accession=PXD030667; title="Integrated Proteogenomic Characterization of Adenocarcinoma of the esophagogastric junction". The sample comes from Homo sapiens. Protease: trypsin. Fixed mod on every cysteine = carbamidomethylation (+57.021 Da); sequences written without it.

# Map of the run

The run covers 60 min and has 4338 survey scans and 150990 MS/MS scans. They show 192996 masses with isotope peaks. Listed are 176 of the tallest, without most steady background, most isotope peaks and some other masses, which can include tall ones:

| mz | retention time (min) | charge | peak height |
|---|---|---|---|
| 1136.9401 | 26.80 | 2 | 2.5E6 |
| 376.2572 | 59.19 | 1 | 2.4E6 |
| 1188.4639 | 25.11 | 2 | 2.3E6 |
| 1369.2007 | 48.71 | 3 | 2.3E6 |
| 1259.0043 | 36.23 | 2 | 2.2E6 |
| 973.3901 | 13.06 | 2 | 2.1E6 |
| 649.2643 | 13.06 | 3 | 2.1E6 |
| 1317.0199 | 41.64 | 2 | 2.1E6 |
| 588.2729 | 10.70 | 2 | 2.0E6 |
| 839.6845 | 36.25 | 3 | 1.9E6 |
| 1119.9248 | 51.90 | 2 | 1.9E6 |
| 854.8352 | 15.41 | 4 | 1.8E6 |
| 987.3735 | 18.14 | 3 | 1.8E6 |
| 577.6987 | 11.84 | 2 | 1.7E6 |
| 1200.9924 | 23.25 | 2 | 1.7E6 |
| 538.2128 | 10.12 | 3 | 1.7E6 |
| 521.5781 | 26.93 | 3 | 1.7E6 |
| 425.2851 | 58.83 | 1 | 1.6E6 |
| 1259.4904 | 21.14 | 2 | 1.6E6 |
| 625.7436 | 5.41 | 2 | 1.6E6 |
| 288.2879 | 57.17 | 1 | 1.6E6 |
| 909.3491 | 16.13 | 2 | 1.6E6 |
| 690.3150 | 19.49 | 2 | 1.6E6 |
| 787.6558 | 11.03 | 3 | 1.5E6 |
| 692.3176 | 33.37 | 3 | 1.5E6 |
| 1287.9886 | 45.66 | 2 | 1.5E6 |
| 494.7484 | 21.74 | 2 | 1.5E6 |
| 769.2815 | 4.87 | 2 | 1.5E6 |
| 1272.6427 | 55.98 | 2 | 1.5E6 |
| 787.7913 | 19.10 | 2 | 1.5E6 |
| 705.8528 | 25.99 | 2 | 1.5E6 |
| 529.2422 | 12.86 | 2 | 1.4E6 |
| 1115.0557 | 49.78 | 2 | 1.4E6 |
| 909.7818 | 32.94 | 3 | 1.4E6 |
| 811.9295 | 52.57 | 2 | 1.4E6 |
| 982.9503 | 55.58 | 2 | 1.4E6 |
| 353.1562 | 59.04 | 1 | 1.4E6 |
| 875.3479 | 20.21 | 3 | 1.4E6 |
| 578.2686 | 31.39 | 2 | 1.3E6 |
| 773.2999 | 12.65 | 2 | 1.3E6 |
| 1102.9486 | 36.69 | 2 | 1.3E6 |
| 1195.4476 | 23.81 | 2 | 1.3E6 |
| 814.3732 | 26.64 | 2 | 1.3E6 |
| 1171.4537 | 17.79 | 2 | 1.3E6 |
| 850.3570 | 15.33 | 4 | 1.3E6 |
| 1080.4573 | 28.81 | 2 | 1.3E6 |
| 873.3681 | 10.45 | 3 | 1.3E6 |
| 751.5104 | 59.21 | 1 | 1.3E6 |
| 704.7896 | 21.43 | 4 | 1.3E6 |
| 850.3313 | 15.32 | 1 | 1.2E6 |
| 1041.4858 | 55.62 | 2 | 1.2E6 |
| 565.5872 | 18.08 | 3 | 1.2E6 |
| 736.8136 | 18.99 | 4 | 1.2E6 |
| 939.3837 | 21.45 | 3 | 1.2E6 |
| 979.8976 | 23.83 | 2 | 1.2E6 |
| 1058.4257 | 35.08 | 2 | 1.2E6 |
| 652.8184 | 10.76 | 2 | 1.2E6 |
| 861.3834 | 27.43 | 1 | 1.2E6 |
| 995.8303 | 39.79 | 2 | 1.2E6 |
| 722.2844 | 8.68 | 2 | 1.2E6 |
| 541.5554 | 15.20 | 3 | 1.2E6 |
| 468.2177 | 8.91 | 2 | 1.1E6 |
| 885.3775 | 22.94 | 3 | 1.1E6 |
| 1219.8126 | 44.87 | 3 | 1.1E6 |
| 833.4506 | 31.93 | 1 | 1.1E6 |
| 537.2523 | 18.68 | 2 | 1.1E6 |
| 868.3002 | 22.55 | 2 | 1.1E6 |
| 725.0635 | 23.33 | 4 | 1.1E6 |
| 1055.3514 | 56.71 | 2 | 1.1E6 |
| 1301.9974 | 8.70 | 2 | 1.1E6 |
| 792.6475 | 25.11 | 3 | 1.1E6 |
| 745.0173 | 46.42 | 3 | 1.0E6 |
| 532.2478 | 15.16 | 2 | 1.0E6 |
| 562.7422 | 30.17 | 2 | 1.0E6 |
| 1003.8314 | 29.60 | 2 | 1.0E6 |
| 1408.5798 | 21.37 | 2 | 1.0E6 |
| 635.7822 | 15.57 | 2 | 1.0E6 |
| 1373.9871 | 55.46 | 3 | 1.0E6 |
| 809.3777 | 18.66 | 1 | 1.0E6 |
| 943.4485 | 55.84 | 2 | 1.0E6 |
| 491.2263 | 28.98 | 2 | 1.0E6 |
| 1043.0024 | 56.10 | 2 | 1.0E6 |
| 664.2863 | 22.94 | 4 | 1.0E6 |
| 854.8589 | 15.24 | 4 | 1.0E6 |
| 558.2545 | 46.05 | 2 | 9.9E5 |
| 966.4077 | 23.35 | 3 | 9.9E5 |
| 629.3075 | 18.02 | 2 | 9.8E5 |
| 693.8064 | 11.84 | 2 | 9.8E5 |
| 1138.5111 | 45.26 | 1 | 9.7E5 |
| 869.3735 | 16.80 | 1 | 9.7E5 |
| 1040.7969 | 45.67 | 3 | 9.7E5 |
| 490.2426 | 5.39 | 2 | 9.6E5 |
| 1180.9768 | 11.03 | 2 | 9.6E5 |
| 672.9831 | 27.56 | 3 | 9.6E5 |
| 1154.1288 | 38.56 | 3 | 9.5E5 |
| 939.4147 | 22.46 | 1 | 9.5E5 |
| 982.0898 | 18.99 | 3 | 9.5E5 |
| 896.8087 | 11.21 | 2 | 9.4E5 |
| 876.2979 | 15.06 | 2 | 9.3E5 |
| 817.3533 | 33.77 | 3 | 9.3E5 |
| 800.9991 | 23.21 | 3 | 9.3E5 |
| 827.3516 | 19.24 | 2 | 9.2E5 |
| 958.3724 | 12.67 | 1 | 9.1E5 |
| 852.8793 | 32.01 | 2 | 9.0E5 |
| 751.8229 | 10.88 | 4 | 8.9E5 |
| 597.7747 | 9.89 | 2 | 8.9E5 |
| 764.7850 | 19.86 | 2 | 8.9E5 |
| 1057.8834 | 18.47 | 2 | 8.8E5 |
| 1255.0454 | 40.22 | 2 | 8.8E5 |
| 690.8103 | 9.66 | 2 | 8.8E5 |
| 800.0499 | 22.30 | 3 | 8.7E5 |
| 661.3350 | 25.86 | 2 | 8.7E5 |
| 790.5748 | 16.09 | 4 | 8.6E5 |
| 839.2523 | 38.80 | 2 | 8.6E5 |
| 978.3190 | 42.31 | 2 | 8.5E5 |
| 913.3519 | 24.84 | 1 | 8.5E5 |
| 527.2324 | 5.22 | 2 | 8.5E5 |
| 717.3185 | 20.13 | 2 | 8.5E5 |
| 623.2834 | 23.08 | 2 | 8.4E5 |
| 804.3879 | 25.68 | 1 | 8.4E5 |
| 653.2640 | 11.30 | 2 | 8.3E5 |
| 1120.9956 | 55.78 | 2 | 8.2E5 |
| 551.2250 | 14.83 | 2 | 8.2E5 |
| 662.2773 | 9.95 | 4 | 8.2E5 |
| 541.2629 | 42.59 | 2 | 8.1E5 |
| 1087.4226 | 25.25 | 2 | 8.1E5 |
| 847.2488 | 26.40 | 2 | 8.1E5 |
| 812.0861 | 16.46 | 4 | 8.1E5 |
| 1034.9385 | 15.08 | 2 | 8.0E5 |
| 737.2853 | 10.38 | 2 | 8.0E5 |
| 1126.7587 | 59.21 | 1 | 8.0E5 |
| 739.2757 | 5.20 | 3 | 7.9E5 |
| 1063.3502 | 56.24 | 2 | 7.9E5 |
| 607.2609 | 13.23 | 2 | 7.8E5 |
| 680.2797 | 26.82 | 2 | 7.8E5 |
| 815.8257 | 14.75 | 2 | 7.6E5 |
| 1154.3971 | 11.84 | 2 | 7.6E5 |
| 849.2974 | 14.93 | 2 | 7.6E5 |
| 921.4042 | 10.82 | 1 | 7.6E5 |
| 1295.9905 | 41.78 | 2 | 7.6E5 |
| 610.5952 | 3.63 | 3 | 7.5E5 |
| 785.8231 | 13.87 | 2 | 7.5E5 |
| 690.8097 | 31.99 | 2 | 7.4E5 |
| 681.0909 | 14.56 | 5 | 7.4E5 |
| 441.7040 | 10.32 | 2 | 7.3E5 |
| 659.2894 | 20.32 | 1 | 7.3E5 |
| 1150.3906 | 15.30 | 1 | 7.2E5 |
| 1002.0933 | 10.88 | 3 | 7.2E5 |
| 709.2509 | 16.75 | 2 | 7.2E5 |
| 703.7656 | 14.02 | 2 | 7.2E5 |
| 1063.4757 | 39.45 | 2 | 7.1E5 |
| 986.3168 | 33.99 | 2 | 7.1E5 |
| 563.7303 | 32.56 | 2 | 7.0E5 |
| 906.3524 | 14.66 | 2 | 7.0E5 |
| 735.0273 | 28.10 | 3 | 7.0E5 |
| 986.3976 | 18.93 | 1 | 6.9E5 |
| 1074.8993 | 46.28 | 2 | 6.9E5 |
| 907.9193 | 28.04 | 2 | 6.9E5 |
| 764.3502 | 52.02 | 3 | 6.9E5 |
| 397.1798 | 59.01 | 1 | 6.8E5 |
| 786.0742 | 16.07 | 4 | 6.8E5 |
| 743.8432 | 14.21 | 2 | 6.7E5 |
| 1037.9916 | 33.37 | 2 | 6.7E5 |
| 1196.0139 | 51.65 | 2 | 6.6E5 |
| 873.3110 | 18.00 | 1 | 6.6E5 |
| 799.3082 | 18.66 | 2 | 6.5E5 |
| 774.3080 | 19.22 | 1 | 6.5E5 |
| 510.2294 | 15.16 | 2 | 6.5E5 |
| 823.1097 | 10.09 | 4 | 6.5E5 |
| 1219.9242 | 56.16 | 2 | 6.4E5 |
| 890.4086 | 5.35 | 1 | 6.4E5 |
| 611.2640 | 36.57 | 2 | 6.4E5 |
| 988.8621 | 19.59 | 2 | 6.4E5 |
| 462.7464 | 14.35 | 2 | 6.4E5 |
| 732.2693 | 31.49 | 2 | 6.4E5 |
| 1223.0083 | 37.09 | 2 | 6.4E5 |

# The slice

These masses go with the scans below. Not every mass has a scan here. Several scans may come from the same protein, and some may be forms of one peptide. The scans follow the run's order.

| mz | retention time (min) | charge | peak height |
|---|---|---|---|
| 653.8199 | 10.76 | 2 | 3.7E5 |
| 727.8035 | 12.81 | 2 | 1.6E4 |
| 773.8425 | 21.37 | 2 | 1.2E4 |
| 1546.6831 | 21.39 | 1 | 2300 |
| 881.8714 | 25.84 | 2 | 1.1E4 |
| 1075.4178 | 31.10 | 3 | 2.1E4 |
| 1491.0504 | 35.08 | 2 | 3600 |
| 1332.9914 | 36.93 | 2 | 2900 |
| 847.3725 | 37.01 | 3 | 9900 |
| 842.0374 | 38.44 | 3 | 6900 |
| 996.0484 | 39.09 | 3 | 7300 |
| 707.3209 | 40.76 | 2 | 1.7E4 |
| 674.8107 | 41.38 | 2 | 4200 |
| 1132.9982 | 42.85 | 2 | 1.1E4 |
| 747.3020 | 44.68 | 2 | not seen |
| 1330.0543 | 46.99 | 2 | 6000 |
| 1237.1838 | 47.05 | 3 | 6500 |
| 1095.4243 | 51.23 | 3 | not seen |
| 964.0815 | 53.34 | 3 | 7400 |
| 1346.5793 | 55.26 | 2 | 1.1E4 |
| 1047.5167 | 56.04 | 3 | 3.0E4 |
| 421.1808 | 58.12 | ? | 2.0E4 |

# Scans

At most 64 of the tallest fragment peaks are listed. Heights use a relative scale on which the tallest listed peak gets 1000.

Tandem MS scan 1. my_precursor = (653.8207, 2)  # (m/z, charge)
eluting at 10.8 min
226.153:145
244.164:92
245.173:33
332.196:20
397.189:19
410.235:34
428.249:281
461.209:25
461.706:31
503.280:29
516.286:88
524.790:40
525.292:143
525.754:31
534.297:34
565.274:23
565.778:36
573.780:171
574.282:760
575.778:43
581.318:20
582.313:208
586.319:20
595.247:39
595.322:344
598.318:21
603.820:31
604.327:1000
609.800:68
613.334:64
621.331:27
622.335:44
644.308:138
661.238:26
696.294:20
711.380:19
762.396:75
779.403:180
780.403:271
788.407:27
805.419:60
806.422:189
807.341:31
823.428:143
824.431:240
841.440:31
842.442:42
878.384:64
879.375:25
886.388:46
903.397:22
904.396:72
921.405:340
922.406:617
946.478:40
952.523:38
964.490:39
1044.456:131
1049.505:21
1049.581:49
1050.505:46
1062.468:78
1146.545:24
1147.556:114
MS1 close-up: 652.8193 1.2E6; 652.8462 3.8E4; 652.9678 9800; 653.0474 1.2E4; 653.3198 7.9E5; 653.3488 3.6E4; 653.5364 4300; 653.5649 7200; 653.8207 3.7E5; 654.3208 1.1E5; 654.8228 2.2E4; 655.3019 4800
Suggested sequence: unassigned

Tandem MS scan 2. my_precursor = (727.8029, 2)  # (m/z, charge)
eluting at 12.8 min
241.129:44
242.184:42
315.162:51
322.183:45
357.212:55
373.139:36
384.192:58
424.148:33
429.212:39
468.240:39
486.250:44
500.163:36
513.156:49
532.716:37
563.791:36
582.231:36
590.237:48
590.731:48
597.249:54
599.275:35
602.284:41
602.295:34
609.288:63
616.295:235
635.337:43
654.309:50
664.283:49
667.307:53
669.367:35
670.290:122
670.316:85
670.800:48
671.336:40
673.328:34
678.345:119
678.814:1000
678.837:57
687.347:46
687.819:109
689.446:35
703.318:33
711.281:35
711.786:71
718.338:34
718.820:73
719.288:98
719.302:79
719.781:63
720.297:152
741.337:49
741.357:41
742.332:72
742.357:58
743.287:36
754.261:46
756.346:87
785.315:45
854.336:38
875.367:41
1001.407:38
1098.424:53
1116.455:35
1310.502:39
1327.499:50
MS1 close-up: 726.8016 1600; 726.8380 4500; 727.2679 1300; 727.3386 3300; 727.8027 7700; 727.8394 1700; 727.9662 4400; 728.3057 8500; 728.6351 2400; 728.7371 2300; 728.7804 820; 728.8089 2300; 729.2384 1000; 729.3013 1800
Suggested sequence: KLDEDAS[Phospho]PNEEK
Est. probability: 0.99
From: Kinesin light chain 2 (KLC2, Q9H0B6)
Fragment ions: prec-H3PO4^2 (678.814), y5 (616.295), prec-NH3^2 (719.288), y7-H3PO4 (756.346), b3 (357.212), b6-H2O (654.309), b7-H3PO4 (741.337), b10^2 (590.237), b4 (486.250), b2 (242.184), b4-H2O (468.240), y7 (854.336), y5-NH3 (599.275)

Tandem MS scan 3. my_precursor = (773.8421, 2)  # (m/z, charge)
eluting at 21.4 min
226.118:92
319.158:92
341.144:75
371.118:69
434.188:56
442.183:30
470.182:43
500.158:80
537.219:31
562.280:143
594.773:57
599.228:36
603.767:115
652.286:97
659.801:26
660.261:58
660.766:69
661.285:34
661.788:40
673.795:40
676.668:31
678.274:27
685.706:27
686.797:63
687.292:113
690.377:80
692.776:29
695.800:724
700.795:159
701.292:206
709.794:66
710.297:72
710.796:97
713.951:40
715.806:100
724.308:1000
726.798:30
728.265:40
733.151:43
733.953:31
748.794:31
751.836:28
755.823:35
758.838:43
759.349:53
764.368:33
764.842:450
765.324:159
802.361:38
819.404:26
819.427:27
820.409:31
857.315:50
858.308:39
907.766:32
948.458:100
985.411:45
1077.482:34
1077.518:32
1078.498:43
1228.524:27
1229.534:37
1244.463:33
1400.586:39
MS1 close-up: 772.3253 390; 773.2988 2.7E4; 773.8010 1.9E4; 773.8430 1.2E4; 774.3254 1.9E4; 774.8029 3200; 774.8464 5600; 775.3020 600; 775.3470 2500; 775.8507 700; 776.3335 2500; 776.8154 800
Suggested sequence: QPDEEPMDMVVEK
Est. probability: 0.90
From: Protein O-GlcNAcase (OGA, O60502)
Fragment ions: prec-H2O^2 (764.842), y12-NH3^2 (701.292), prec-NH3^2 (765.324), y12-H2O^2 (700.795), y10^2 (603.767), y8 (948.458), y11-H2O^2 (652.286), b2 (226.118), b3 (341.144), y10-H2O^2 (594.773), b4 (470.182), y11^2+i (661.788), b12 (1400.586), b5 (599.228), y9 (1077.482), y11^2 (661.285), b6-H2O (678.274)

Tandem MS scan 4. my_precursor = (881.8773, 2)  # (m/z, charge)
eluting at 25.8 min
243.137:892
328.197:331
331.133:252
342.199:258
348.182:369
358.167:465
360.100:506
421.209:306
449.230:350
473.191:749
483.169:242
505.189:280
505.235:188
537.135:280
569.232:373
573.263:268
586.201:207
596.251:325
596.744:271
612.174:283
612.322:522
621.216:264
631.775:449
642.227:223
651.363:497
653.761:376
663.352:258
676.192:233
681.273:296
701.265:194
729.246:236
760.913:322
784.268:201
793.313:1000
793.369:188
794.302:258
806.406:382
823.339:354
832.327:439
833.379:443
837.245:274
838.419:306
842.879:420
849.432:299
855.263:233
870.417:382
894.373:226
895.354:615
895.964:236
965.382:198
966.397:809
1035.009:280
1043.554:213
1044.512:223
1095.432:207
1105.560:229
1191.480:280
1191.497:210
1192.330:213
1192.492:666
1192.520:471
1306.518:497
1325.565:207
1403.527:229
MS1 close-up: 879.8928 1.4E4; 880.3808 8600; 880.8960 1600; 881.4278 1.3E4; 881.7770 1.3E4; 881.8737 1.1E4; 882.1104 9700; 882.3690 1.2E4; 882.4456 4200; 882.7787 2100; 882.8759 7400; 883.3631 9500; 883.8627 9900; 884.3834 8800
Suggested sequence: VLEDDPEATY[Phospho]TTSGGK
Est. probability: 0.75
Close rivals: VLEDDPEAT[Phospho]YTTSGGK, 0.15
From: Ephrin type-A receptor 2 (EPHA2, P29317)
Fragment ions (first sequence): y7 (793.313), internal-EDD (360.100), y12 (1306.518), y15^2 (832.327), y12^2 (653.761), y4 (348.182), y15-H2O^2 (823.339), y5 (449.230), y11^2 (596.251), b3 (342.199), y13-H2O (1403.527), y8 (894.373), y11 (1191.497), y9 (965.382)

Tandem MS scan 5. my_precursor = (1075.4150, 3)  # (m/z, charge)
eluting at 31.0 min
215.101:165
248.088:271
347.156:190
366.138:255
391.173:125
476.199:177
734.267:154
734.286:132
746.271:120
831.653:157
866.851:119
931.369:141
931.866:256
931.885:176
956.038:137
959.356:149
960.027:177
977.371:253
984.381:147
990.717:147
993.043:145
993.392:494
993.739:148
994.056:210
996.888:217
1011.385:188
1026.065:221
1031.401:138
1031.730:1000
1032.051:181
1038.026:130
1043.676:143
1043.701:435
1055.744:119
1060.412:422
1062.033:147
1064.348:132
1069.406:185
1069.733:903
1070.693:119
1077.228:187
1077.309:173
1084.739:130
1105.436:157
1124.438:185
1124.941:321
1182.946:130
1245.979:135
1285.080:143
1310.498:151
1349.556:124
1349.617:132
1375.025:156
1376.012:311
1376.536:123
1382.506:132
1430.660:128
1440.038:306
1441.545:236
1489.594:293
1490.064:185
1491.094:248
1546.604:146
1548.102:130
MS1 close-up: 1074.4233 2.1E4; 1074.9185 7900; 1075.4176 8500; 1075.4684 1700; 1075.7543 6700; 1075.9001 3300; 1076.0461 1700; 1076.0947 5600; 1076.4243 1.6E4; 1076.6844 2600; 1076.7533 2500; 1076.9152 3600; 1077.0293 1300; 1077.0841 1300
Suggested sequence: SRDEDNDEDEERLEEEEQNEEEEVDN
Est. probability: 0.90
From: DNA polymerase epsilon subunit 3 (POLE3, Q9NRF9)
Fragment ions: prec-NH3^3 (1069.733), b17^2 (1060.412), b18^2+i (1124.941), y2 (248.088), b15^2+i (931.866), y8 (977.371), y3 (347.156), prec-H2O^3 (1069.406), b18^2 (1124.438), y4 (476.199), y9 (1105.436), b22^2 (1375.025), b21^2 (1310.498), y8-H2O (959.356), b25^2 (1546.604), b15^2 (931.369), b20^2 (1245.979), y6 (734.286), b14^2 (866.851)

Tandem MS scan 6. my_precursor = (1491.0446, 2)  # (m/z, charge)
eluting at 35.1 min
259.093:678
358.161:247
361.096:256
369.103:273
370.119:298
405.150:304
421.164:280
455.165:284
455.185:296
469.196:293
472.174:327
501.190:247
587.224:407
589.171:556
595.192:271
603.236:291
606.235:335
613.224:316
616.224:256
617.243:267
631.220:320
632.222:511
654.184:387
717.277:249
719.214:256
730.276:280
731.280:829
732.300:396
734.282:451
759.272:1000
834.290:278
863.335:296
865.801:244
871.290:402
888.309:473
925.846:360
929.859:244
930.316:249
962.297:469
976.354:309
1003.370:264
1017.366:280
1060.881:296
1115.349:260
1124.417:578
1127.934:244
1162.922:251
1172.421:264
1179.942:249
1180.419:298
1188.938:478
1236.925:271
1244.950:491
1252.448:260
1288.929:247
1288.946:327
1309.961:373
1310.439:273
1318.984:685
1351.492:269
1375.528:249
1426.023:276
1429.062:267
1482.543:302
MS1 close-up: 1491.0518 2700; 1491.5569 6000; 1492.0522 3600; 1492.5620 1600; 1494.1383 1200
Against scan 5, the neutral mass is about 243.15 Da lighter. Shared peaks include that scan's y6. Moved by the same mass, divided by the ion's charge: that scan's b20^2 to 1124.417 (b18^2 here), b21^2 to 1188.938 (b19^2 here).
Suggested sequence: DEDNDEDEERLEEEEQNEEEEVDN
Est. probability: 0.60
From: DNA polymerase epsilon subunit 3 (POLE3, Q9NRF9), if the peptide is right
Fragment ions: b18^2 (1124.417), b5 (589.171), b20-NH3^2 (1244.950), b19^2 (1188.938), b8 (962.297), y6 (734.282), y5-H2O (587.224), prec-NH3^2 (1482.543), b19-NH3^2 (1180.419), y7 (863.335), b15-NH3^2 (930.316), b19-H2O^2 (1179.942), internal-EEV (358.161), internal-EEQN (501.190), b14-NH3^2 (865.801), b15-H2O^2 (929.859)

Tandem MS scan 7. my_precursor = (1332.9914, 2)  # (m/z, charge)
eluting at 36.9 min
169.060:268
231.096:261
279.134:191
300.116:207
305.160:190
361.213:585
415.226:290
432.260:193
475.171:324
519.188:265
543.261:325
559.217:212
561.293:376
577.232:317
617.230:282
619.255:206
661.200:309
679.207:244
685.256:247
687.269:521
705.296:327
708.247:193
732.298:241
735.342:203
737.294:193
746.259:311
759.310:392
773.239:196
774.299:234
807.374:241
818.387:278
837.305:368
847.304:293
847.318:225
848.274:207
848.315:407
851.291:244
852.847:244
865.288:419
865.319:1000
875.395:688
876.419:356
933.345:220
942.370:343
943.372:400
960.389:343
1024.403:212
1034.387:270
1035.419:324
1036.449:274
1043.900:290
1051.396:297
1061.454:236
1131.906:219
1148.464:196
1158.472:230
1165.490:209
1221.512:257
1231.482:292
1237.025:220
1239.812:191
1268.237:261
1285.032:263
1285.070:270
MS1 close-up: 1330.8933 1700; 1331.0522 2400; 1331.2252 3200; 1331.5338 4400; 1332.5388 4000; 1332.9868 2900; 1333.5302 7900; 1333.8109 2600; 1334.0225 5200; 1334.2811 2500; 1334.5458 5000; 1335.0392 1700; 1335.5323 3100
Suggested sequence: SVTCEQCWPES[Phospho]GECGPCEASVR
Est. probability: 0.99
From: Ephrin type-A receptor 2 (EPHA2, P29317)
Fragment ions: b7 (865.319), y8 (875.395), y3 (361.213), b6-H2O (687.269), y5 (561.293), b6 (705.296), y9 (1035.419), b5 (577.232), b8 (1051.396), b7-H2O (847.304), y4-NH3 (415.226), y7 (818.387), b8-NH3 (1034.387), internal-TCEQ (519.188), y11 (1221.512), b5-H2O (559.217), b9 (1148.464), y4 (432.260)

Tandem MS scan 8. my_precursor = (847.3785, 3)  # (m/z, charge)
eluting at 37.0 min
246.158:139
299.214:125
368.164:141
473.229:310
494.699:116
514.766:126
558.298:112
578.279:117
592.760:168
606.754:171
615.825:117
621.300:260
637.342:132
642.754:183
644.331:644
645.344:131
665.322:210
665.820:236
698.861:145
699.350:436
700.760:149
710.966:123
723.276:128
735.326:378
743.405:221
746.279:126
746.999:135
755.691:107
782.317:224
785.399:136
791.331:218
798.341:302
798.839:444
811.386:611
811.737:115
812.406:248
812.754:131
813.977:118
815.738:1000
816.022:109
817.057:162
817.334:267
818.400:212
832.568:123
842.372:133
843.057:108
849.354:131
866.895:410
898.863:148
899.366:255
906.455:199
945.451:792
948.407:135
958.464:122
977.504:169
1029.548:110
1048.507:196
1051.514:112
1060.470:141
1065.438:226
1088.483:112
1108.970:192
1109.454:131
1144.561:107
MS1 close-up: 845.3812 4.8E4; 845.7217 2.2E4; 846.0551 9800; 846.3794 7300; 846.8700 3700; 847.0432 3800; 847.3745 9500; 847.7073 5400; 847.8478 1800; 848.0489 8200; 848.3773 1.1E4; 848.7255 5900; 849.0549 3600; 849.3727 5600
Suggested sequence: M[Oxidation]KDCEYQQISPGAAPLPAS[Phospho]PGAR
Est. probability: 0.90
From: Palmitoyltransferase ZDHHC18 (ZDHHC18, Q9NUE0)
Fragment ions: y9 (945.451), b14^2+i (798.839), y7 (735.326), y9^2 (473.229), b14^2 (798.341), y13^2 (621.300), b9^2 (606.754), y7^2 (368.164), y2 (246.158), y16^2 (785.399), y7-H3PO4 (637.342), y14-H3PO4^2 (615.825), y12 (1144.561)

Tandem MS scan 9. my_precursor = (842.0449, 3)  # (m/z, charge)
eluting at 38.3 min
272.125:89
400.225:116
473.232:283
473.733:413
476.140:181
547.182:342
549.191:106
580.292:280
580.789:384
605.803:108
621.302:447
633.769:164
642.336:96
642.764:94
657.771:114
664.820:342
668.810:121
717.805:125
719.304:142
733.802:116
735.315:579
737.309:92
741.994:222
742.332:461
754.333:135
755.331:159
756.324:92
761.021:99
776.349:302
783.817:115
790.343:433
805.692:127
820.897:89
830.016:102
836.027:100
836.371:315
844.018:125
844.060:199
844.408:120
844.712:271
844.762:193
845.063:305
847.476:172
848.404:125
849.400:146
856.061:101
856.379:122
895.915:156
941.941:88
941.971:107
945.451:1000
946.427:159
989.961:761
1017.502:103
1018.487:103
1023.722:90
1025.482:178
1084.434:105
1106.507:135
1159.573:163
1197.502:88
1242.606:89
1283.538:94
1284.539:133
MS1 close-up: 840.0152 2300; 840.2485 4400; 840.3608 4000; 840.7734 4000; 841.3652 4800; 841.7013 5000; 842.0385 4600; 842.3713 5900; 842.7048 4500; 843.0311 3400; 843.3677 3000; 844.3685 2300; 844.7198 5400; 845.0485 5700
Compared with scan 8, this peptide measures about 16.00 Da lighter. The peaks in common include scan 8's y7, y9, y9^2 and y13^2. Shifted by that mass, divided by the ion's charge: scan 8's b14^2 to 790.343.
Suggested sequence: MKDCEYQQISPGAAPLPAS[Phospho]PGAR
Est. probability: 0.90
From: Palmitoyltransferase ZDHHC18 (ZDHHC18, Q9NUE0)
Fragment ions: y9 (945.451), y7 (735.315), y13^2 (621.302), b14^2 (790.343), y14^2 (664.820), prec-NH3^3 (836.371), y9^2 (473.232), y9-H3PO4 (847.476), b10-NH3^2 (633.769), b12^2 (719.304), b10+i (1284.539), y8 (848.404), y4 (400.225), prec-H2O^3 (836.027), b10 (1283.538)

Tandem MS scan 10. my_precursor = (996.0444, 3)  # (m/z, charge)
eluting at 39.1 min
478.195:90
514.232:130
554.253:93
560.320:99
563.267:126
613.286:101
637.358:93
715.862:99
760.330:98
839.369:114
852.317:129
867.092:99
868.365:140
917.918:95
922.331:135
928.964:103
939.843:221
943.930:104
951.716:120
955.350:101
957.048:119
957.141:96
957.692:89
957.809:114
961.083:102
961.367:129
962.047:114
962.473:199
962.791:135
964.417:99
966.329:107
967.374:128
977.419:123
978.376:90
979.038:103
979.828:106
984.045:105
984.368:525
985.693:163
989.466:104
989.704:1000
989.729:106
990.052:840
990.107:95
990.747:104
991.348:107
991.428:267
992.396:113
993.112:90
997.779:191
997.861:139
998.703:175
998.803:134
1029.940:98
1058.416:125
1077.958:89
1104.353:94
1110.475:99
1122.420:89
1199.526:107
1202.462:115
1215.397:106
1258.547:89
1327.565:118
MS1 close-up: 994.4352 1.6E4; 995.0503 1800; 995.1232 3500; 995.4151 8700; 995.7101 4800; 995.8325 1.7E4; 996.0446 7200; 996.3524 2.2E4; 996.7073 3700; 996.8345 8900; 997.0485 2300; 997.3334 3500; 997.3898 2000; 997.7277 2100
Suggested sequence: not identified

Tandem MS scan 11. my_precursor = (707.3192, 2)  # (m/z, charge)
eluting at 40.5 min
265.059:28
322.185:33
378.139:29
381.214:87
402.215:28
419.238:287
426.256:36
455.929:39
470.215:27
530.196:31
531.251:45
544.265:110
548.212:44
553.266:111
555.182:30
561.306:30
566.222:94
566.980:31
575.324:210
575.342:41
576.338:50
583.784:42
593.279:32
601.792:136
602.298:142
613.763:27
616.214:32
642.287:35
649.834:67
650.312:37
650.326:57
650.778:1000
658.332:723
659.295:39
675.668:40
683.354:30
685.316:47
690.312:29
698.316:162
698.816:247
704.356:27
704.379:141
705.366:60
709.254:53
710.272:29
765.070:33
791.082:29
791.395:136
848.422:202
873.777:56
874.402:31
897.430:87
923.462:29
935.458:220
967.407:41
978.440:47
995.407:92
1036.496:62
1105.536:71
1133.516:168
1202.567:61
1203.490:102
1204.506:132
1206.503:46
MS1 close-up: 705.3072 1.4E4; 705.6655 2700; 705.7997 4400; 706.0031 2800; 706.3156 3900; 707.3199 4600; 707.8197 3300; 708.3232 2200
Suggested sequence: LPS[Phospho]TSGSEGVPFR
Est. probability: 0.98
From: Ephrin type-A receptor 2 (EPHA2, P29317)
Fragment ions: y12^2 (650.778), prec-H3PO4^2 (658.332), y3 (419.238), prec-NH3^2 (698.816), y9 (935.458), y5 (575.324), y8 (848.422), prec-H2O^2 (698.316), y12-H3PO4^2+i (602.298), y6 (704.379), y7 (791.395), y12-H3PO4^2 (601.792), y11-H3PO4^2 (553.266), y11 (1203.490), b5 (566.222), b10 (995.407), b10-H3PO4 (897.430), b4-H3PO4 (381.214), y11-H3PO4 (1105.536), y10 (1036.496), y12-H3PO4 (1202.567), b5-H2O (548.212), a10 (967.407), y2 (322.185), b7 (710.272), b3 (378.139), internal-PS[Phospho] (265.059), y3-NH3 (402.215)

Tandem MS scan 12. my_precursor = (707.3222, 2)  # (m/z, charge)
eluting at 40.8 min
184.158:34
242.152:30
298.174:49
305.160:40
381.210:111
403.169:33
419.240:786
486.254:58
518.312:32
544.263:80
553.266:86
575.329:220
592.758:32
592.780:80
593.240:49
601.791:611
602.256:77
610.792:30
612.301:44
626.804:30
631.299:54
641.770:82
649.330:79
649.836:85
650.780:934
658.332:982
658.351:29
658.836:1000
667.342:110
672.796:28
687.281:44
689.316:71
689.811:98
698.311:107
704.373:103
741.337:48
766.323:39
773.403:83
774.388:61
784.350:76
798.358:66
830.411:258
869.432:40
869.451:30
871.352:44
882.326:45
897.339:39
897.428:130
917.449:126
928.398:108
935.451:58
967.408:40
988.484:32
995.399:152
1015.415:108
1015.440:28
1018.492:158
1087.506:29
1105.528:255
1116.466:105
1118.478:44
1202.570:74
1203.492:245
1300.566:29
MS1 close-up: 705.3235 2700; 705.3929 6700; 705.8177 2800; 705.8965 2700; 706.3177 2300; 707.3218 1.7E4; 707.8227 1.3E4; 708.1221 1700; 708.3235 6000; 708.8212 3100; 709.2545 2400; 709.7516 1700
Same precursor as scan 11 and at about the same time. A modification may sit on another residue here, which would move the fragments between the two sites. The peaks in common include that scan's b10, y3, y5, y6, y11 and y12^2.
Suggested sequence: LPSTSGS[Phospho]EGVPFR
Est. probability: 0.99
From: Ephrin type-A receptor 2 (EPHA2, P29317)
Fragment ions: prec-H3PO4^2+i (658.836), prec-H3PO4^2 (658.332), y12^2 (650.780), y3 (419.240), y12-H3PO4^2 (601.791), y8-H3PO4 (830.411), y11-H3PO4 (1105.528), y11 (1203.492), y5 (575.329), y10-H3PO4 (1018.492), b10 (995.399), b10-H3PO4 (897.428), y9-H3PO4 (917.449), b4-H2O (381.210), y9 (1015.415), y8 (928.398), prec-H2O^2 (698.311), y10 (1116.466), y6 (704.373), y11-H3PO4^2 (553.266), y7-H3PO4 (773.403), y12-H2O^2 (641.770), y11^2 (602.256), y12-H3PO4 (1202.570), b9-H3PO4 (798.358), b5 (486.254), b3 (298.174), y11-H2O^2 (593.240), b8-H3PO4 (741.337), b7-H3PO4 (612.301), y2-NH3 (305.160), a10 (967.408), y4 (518.312), y12 (1300.566)

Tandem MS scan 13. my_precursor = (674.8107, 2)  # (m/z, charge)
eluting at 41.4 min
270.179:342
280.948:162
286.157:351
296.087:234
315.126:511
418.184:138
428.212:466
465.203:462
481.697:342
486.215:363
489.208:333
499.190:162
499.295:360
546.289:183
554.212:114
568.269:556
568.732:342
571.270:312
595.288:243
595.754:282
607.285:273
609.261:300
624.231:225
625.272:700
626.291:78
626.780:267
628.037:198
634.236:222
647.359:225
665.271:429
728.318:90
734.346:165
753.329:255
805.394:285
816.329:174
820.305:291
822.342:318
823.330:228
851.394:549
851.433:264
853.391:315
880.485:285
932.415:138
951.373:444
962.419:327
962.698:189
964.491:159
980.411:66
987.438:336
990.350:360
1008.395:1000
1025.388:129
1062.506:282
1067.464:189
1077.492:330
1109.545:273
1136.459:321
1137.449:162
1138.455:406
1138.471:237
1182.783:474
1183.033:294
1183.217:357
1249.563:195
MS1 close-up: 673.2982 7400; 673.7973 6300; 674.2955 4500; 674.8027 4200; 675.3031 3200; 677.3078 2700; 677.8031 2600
Suggested sequence: VIGAGEFGEVY[Phospho]K
Est. probability: 0.99
From: Ephrin type-A receptor 2 (EPHA2, P29317) (or a close relative)
Fragment ions: y8 (1008.395), y11^2 (625.272), internal-GAGE (315.126), y7 (951.373), b3 (270.179), y10^2 (568.732), y3 (489.208), y10 (1136.459), y6 (822.342), y11 (1249.563)

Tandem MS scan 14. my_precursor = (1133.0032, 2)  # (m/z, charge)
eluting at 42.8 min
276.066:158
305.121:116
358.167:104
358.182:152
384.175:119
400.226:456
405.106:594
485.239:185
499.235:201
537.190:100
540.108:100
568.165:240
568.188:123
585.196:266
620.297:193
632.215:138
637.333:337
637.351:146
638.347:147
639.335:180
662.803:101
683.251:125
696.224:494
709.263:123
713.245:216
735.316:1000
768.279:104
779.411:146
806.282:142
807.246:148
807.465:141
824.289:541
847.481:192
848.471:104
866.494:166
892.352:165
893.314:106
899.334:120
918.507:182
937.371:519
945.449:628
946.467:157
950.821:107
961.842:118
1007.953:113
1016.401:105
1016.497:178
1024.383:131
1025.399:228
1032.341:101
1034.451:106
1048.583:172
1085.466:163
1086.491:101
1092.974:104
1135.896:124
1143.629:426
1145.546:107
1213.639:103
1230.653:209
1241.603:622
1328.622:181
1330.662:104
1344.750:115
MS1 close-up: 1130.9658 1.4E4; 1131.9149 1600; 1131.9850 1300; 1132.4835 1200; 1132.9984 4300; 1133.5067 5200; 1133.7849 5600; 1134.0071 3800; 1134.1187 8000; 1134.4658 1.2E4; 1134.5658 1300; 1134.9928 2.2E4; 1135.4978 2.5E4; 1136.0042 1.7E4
Relative to scan 9, the neutral mass is about 259.12 Da lighter. Shared peaks include that scan's y4, y7 and y9.
Suggested sequence: DCEYQQISPGAAPLPAS[Phospho]PGAR
Est. probability: 0.99
From: Palmitoyltransferase ZDHHC18 (ZDHHC18, Q9NUE0)
Fragment ions: y7 (735.316), y9 (945.449), y13 (1241.603), b3 (405.106), b6 (824.289), b7 (937.371), b5 (696.224), y4 (400.226), y13-H3PO4 (1143.629), y7-H3PO4 (637.333), b4 (568.165), y14-H3PO4 (1230.653), y9-H3PO4 (847.481), y10-H3PO4 (918.507), y14 (1328.622), y10 (1016.497), b2 (276.066), b6-NH3 (807.246), b6-H2O (806.282)

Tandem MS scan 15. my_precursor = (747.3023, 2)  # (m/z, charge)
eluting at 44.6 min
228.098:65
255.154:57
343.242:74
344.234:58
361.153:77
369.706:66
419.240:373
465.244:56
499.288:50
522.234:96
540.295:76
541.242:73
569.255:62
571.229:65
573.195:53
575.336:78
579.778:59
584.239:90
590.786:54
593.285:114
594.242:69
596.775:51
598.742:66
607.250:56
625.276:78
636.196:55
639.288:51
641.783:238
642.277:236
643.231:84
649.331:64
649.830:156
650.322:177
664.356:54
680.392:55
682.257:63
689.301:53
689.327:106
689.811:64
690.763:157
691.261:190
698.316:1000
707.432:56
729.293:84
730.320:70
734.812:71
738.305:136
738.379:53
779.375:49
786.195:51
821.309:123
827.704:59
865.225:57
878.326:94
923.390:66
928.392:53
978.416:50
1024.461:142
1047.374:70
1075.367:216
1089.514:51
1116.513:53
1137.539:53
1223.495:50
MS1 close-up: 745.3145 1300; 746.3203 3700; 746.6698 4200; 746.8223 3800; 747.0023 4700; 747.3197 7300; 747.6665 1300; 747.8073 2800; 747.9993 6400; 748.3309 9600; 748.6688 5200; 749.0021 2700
Suggested sequence: LPSTS[Phospho]GS[Phospho]EGVPFR
Est. probability: 0.40
Close rivals: LPS[Phospho]TSGS[Phospho]EGVPFR, 0.30; LPST[Phospho]SGS[Phospho]EGVPFR, 0.20
From: Ephrin type-A receptor 2 (EPHA2, P29317)
Fragment ions (first sequence): prec-H3PO4^2 (698.316), y3 (419.240), y12-H3PO4^2 (641.783), b10 (1075.367), y12^2+i (691.261), y12^2 (690.763), prec-H2O^2 (738.305), b8-H3PO4 (821.309), b9-H3PO4 (878.326), y5 (575.336), a10 (1047.374), y12-NH3^2 (682.257), y8 (928.392)

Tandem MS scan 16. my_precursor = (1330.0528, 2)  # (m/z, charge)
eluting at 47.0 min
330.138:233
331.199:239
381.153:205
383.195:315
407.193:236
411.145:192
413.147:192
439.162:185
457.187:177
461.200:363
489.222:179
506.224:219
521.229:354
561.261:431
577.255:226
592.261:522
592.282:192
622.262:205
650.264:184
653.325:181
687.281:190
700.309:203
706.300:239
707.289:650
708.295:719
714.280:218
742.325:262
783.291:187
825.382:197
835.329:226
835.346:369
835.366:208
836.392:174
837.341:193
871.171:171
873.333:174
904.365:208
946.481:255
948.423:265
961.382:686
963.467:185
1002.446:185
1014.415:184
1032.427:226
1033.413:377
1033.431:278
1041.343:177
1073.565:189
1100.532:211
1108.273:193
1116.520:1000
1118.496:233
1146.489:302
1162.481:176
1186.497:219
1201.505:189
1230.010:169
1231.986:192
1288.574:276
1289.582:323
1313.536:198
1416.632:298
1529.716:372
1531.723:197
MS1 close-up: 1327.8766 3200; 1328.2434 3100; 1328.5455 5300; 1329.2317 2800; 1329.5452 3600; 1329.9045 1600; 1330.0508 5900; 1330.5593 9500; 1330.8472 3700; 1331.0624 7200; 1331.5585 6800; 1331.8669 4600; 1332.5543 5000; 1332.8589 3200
Suggested sequence: GTEFAES[Phospho]ADAALQGDPALQDAGDSSR
Est. probability: 0.98
From: Glycophorin-C (GYPC, P04921)
Fragment ions: y11 (1116.520), b10-H3PO4 (961.382), y7 (707.289), y6 (592.261), y15 (1529.716), y8 (835.346), y5 (521.229), y13+i (1289.582), y14 (1416.632), b11-H3PO4+i (1033.431), y13 (1288.574), y9 (948.423), b11-H3PO4 (1032.427), b5 (506.224), y23^2 (1186.497), y14-NH3^2 (700.309), y10-NH3 (1002.446), b10-H2O (1041.343), y17^2 (836.392)

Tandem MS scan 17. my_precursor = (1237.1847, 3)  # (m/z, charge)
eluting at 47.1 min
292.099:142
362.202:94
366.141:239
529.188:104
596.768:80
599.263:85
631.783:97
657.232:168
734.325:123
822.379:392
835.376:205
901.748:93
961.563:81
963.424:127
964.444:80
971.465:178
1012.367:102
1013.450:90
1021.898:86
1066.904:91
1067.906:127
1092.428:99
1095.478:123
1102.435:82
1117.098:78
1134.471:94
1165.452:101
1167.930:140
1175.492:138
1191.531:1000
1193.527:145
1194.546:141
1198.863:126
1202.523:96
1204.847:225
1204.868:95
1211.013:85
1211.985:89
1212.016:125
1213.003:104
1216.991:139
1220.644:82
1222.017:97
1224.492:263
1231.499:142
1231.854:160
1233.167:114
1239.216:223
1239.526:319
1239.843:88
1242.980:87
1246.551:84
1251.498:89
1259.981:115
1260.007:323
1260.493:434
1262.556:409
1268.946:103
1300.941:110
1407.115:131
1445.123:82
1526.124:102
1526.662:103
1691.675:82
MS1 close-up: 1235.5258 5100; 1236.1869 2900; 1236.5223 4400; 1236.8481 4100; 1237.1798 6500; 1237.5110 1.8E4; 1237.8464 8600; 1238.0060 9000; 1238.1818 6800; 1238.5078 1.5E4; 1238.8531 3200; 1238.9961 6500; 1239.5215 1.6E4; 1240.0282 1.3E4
Suggested sequence: ES[Phospho]IAESKSPEMSMQEDCISDIAPMQTDEQTNK
Est. probability: 0.40
Close rivals: ESIAESKS[Phospho]PEMSMQEDCISDIAPMQTDEQTNK, 0.35; ESIAES[Phospho]KSPEMSMQEDCISDIAPMQTDEQTNK, 0.15
From: Protein O-GlcNAcase (OGA, O60502)
Fragment ions (first sequence): y10 (1191.531), y11 (1262.556), b22^2 (1260.007), b21^2 (1224.492), y7 (835.376), prec-NH3^3 (1231.499), b20^2 (1167.930), b21-H3PO4^2 (1175.492), y8 (963.424), y21-H2O^2 (1212.016), y6 (734.325), y11^2 (631.783), y3 (362.202), b18^2 (1066.904), b11-H2O (1251.498), b6-H3PO4 (599.263), b22-H3PO4^2 (1211.013)

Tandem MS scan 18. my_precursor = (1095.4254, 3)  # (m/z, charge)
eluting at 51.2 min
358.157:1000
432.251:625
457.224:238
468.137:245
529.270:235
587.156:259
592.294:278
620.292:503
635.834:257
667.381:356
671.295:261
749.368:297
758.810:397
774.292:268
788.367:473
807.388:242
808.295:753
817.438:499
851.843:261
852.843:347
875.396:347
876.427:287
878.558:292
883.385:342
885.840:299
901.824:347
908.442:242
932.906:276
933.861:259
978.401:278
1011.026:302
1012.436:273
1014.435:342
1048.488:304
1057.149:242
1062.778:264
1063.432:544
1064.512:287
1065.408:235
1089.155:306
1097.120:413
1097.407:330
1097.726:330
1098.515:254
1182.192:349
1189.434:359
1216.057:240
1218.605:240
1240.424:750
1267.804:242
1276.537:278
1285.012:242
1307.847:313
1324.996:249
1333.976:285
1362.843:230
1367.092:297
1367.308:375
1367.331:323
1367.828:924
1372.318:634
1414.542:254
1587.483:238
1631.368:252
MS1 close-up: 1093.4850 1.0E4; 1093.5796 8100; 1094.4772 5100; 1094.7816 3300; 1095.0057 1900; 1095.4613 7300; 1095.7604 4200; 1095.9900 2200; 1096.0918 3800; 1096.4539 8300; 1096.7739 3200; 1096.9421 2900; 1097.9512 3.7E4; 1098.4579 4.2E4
Suggested sequence: EDIVYSVTCEQCWPES[Phospho]GECGPCEASVR
Est. probability: 0.90
From: Ephrin type-A receptor 2 (EPHA2, P29317)
Fragment ions: b3 (358.157), y4 (432.251), b5 (620.292), b7-H2O (788.367), y14-H3PO4^2 (758.810), y8 (875.396), a5 (592.294), y15-H3PO4^2 (851.843), b4 (457.224)

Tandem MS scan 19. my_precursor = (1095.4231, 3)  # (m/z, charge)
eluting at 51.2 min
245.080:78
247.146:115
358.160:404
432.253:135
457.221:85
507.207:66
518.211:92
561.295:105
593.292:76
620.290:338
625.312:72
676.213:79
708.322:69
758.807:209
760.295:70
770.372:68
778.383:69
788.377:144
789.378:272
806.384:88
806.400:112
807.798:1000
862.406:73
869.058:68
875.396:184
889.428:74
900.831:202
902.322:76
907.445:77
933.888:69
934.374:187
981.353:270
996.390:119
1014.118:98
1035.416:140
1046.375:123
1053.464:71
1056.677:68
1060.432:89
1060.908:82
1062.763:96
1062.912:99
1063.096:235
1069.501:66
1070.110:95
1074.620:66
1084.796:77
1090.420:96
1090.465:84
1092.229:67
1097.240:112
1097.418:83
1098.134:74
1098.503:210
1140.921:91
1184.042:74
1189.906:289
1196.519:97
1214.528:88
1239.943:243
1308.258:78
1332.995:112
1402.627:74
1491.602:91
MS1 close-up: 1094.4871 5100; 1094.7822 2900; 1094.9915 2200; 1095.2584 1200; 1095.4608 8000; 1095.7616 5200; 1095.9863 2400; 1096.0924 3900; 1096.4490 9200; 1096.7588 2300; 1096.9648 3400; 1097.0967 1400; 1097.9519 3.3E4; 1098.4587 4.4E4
Same precursor as scan 18 and at about the same time. Shared peaks include scan 18's b3, b4, b5, y4 and y8.
Suggested sequence: EDIVYSVTCEQCWPES[Phospho]GECGPCEASVR
Est. probability: 0.98
From: Ephrin type-A receptor 2 (EPHA2, P29317)
Fragment ions: y14^2 (807.798), b3 (358.160), b5 (620.290), y20^2 (1239.943), prec-H3PO4^3+i (1063.096), y14-H3PO4^2 (758.807), y15^2 (900.831), y8 (875.396), b7-H2O (788.377), y9 (1035.416), y4 (432.253), b7 (806.400), y22^2 (1332.995), y5 (561.295), b10 (1196.519), prec-H3PO4^3 (1062.763), y9^2 (518.211), y18-H3PO4^2 (1060.432), b4 (457.221), b2 (245.080), b8 (907.445), b8-H2O (889.428)

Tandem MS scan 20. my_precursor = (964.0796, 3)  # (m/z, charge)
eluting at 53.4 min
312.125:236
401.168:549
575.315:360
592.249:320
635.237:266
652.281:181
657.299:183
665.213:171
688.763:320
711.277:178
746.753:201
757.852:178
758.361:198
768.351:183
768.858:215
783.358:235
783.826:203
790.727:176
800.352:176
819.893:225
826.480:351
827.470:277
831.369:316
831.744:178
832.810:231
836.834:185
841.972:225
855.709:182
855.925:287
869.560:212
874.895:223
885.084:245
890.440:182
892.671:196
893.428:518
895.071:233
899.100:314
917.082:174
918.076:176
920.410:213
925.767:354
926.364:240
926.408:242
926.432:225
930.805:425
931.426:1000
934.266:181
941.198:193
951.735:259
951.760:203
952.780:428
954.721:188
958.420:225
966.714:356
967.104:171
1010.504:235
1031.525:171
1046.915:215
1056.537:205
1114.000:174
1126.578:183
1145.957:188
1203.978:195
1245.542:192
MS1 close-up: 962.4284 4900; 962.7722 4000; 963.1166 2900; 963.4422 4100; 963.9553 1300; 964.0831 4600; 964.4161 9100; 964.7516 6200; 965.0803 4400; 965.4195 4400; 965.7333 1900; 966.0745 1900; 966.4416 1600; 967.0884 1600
Suggested sequence: YRPTYGS[Phospho]LPGGAESDSFLEDDAYTAK
Est. probability: 0.20
Close rivals: YRPTYGSLPGGAESDS[Phospho]FLEDDAYTAK, 0.20; YRPTYGSLPGGAES[Phospho]DSFLEDDAYTAK, 0.10
From: Fibrous sheath-interacting protein 2 (FSIP2, Q5CZC0), if the peptide is right
Fragment ions (first sequence): prec-H3PO4^3 (931.426), y15^2 (831.369), y7 (783.358), prec-NH3^3 (958.420)

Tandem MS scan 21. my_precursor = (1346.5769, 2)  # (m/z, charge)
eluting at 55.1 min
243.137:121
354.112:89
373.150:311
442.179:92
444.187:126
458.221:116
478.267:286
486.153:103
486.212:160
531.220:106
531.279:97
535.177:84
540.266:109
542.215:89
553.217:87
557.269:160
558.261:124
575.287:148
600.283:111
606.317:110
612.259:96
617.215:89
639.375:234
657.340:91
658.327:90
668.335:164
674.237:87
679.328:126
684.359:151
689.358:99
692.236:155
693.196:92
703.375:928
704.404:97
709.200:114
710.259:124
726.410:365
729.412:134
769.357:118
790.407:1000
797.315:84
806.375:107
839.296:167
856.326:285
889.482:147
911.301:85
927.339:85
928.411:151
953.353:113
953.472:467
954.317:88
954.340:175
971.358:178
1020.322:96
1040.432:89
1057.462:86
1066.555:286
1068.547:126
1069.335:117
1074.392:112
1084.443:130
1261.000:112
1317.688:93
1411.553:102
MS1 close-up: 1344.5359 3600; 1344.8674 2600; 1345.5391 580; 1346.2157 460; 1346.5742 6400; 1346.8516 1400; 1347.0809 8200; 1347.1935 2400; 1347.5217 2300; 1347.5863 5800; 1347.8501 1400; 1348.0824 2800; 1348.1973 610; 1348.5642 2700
Suggested sequence: LENEGS[Phospho]DEDIETDVLYSPQM[Oxidation]ALK
Est. probability: 0.98
From: Protein O-GlcNAcase (OGA, O60502)
Fragment ions: y7 (790.407), y6 (703.375), y8 (953.472), y7-CH4SO (726.410), internal-PQM[Oxidation] (373.150), y4 (478.267), y9 (1066.555), b8-H3PO4 (856.326), y6-CH4SO (639.375), b9-H3PO4 (971.358), b4 (486.212), internal-PQM[Oxidation]AL (557.269), b6-H2O (692.236), b10-H3PO4 (1084.443), internal-PQM[Oxidation]A (444.187), b2 (243.137), b9 (1069.335), a4 (458.221), y5 (606.317), b6-H3PO4 (612.259), b8 (954.317)

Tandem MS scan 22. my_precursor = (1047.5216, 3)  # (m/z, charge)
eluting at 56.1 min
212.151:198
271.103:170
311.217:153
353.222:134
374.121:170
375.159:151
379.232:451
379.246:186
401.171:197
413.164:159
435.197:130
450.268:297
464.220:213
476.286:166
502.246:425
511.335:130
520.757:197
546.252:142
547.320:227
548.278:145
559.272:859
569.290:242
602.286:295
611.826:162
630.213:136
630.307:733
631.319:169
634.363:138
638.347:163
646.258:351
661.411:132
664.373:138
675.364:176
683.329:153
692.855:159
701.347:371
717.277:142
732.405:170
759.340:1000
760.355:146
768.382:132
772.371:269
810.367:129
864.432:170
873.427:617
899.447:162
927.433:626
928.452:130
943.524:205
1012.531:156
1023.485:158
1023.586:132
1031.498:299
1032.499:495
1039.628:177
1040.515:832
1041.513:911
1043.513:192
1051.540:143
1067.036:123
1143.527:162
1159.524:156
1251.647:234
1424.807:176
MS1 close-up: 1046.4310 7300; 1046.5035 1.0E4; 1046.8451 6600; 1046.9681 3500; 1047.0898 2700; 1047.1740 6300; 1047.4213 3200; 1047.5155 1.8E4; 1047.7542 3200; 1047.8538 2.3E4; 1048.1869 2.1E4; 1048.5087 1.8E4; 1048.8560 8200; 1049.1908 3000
Suggested sequence: LPS[Phospho]PLGNPALPLVSAVSNSSQGTTAAAGPEEK
Est. probability: 0.90
From: Histone-lysine N-methyltransferase PRDM16 (PRDM16, Q9HAZ2)
Fragment ions: b7 (759.340), prec-H2O^3 (1041.513), y5 (559.272), b10 (1040.515), y6 (630.307), b9 (927.433), y9 (873.427), internal-PALP (379.232), y4 (502.246), y7 (701.347), internal-PS[Phospho]PLGN (646.258), y11 (1031.498), y8 (772.371), b6-H3PO4 (547.320), internal-GPEE (413.164), b10-NH3 (1023.485), y7-H2O (683.329)

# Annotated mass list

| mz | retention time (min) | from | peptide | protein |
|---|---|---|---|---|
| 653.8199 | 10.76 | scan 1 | unlabelled | - |
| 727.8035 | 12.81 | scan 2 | KLDEDAS[Phospho]PNEEK | KLC2 |
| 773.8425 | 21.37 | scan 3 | QPDEEPMDMVVEK | OGA |
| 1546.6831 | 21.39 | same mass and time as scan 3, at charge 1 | QPDEEPMDMVVEK | OGA |
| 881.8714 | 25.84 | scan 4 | VLEDDPEATY[Phospho]TTSGGK (site uncertain) | EPHA2 |
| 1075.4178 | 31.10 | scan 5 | SRDEDNDEDEERLEEEEQNEEEEVDN | POLE3 |
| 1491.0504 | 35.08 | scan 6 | DEDNDEDEERLEEEEQNEEEEVDN (uncertain) | POLE3, if the peptide is right |
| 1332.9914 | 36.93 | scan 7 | SVTCEQCWPES[Phospho]GECGPCEASVR | EPHA2 |
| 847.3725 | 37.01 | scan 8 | M[Oxidation]KDCEYQQISPGAAPLPAS[Phospho]PGAR | ZDHHC18 |
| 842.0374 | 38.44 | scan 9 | MKDCEYQQISPGAAPLPAS[Phospho]PGAR | ZDHHC18 |
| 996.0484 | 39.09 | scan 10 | unlabelled | - |
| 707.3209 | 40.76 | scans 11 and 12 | LPSTSGS[Phospho]EGVPFR | EPHA2 |
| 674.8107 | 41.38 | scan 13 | VIGAGEFGEVY[Phospho]K | EPHA2 (or a close relative) |
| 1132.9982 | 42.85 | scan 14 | DCEYQQISPGAAPLPAS[Phospho]PGAR | ZDHHC18 |
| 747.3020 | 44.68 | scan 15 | LPSTS[Phospho]GS[Phospho]EGVPFR (site uncertain) | EPHA2 |
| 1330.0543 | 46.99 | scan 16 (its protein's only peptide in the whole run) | GTEFAES[Phospho]ADAALQGDPALQDAGDSSR | GYPC (rests on one peptide) |
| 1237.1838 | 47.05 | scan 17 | ES[Phospho]IAESKSPEMSMQEDCISDIAPMQTDEQTNK (site uncertain) | OGA |
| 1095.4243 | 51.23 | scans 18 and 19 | EDIVYSVTCEQCWPES[Phospho]GECGPCEASVR | EPHA2 |
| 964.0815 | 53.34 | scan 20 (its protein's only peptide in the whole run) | YRPTYGS[Phospho]LPGGAESDSFLEDDAYTAK (only a guess) | FSIP2, if the peptide is right (rests on one peptide) |
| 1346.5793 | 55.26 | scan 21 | LENEGS[Phospho]DEDIETDVLYSPQM[Oxidation]ALK | OGA |
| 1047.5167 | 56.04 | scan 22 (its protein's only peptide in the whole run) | LPS[Phospho]PLGNPALPLVSAVSNSSQGTTAAAGPEEK | PRDM16 (rests on one peptide) |
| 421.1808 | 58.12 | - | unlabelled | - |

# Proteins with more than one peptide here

- Scans 3, 17 and 21: 3 peptides of Protein O-GlcNAcase (OGA, O60502). These scans cover residues 359-381, 459-471 and 504-535 of its 916 residues.
- Scans 4, 7, 11, 12, 13, 15, 18 and 19: 5 peptides of Ephrin type-A receptor 2 (EPHA2, P29317). These scans cover residues 358-384, 618-629, 763-778 and 895-907 of its 976 residues. 1 of the peptides could also come from a close relative.
- Scans 8, 9 and 14: 2 peptides of Palmitoyltransferase ZDHHC18 (ZDHHC18, Q9NUE0). These scans cover residues 1-23 of its 388 residues.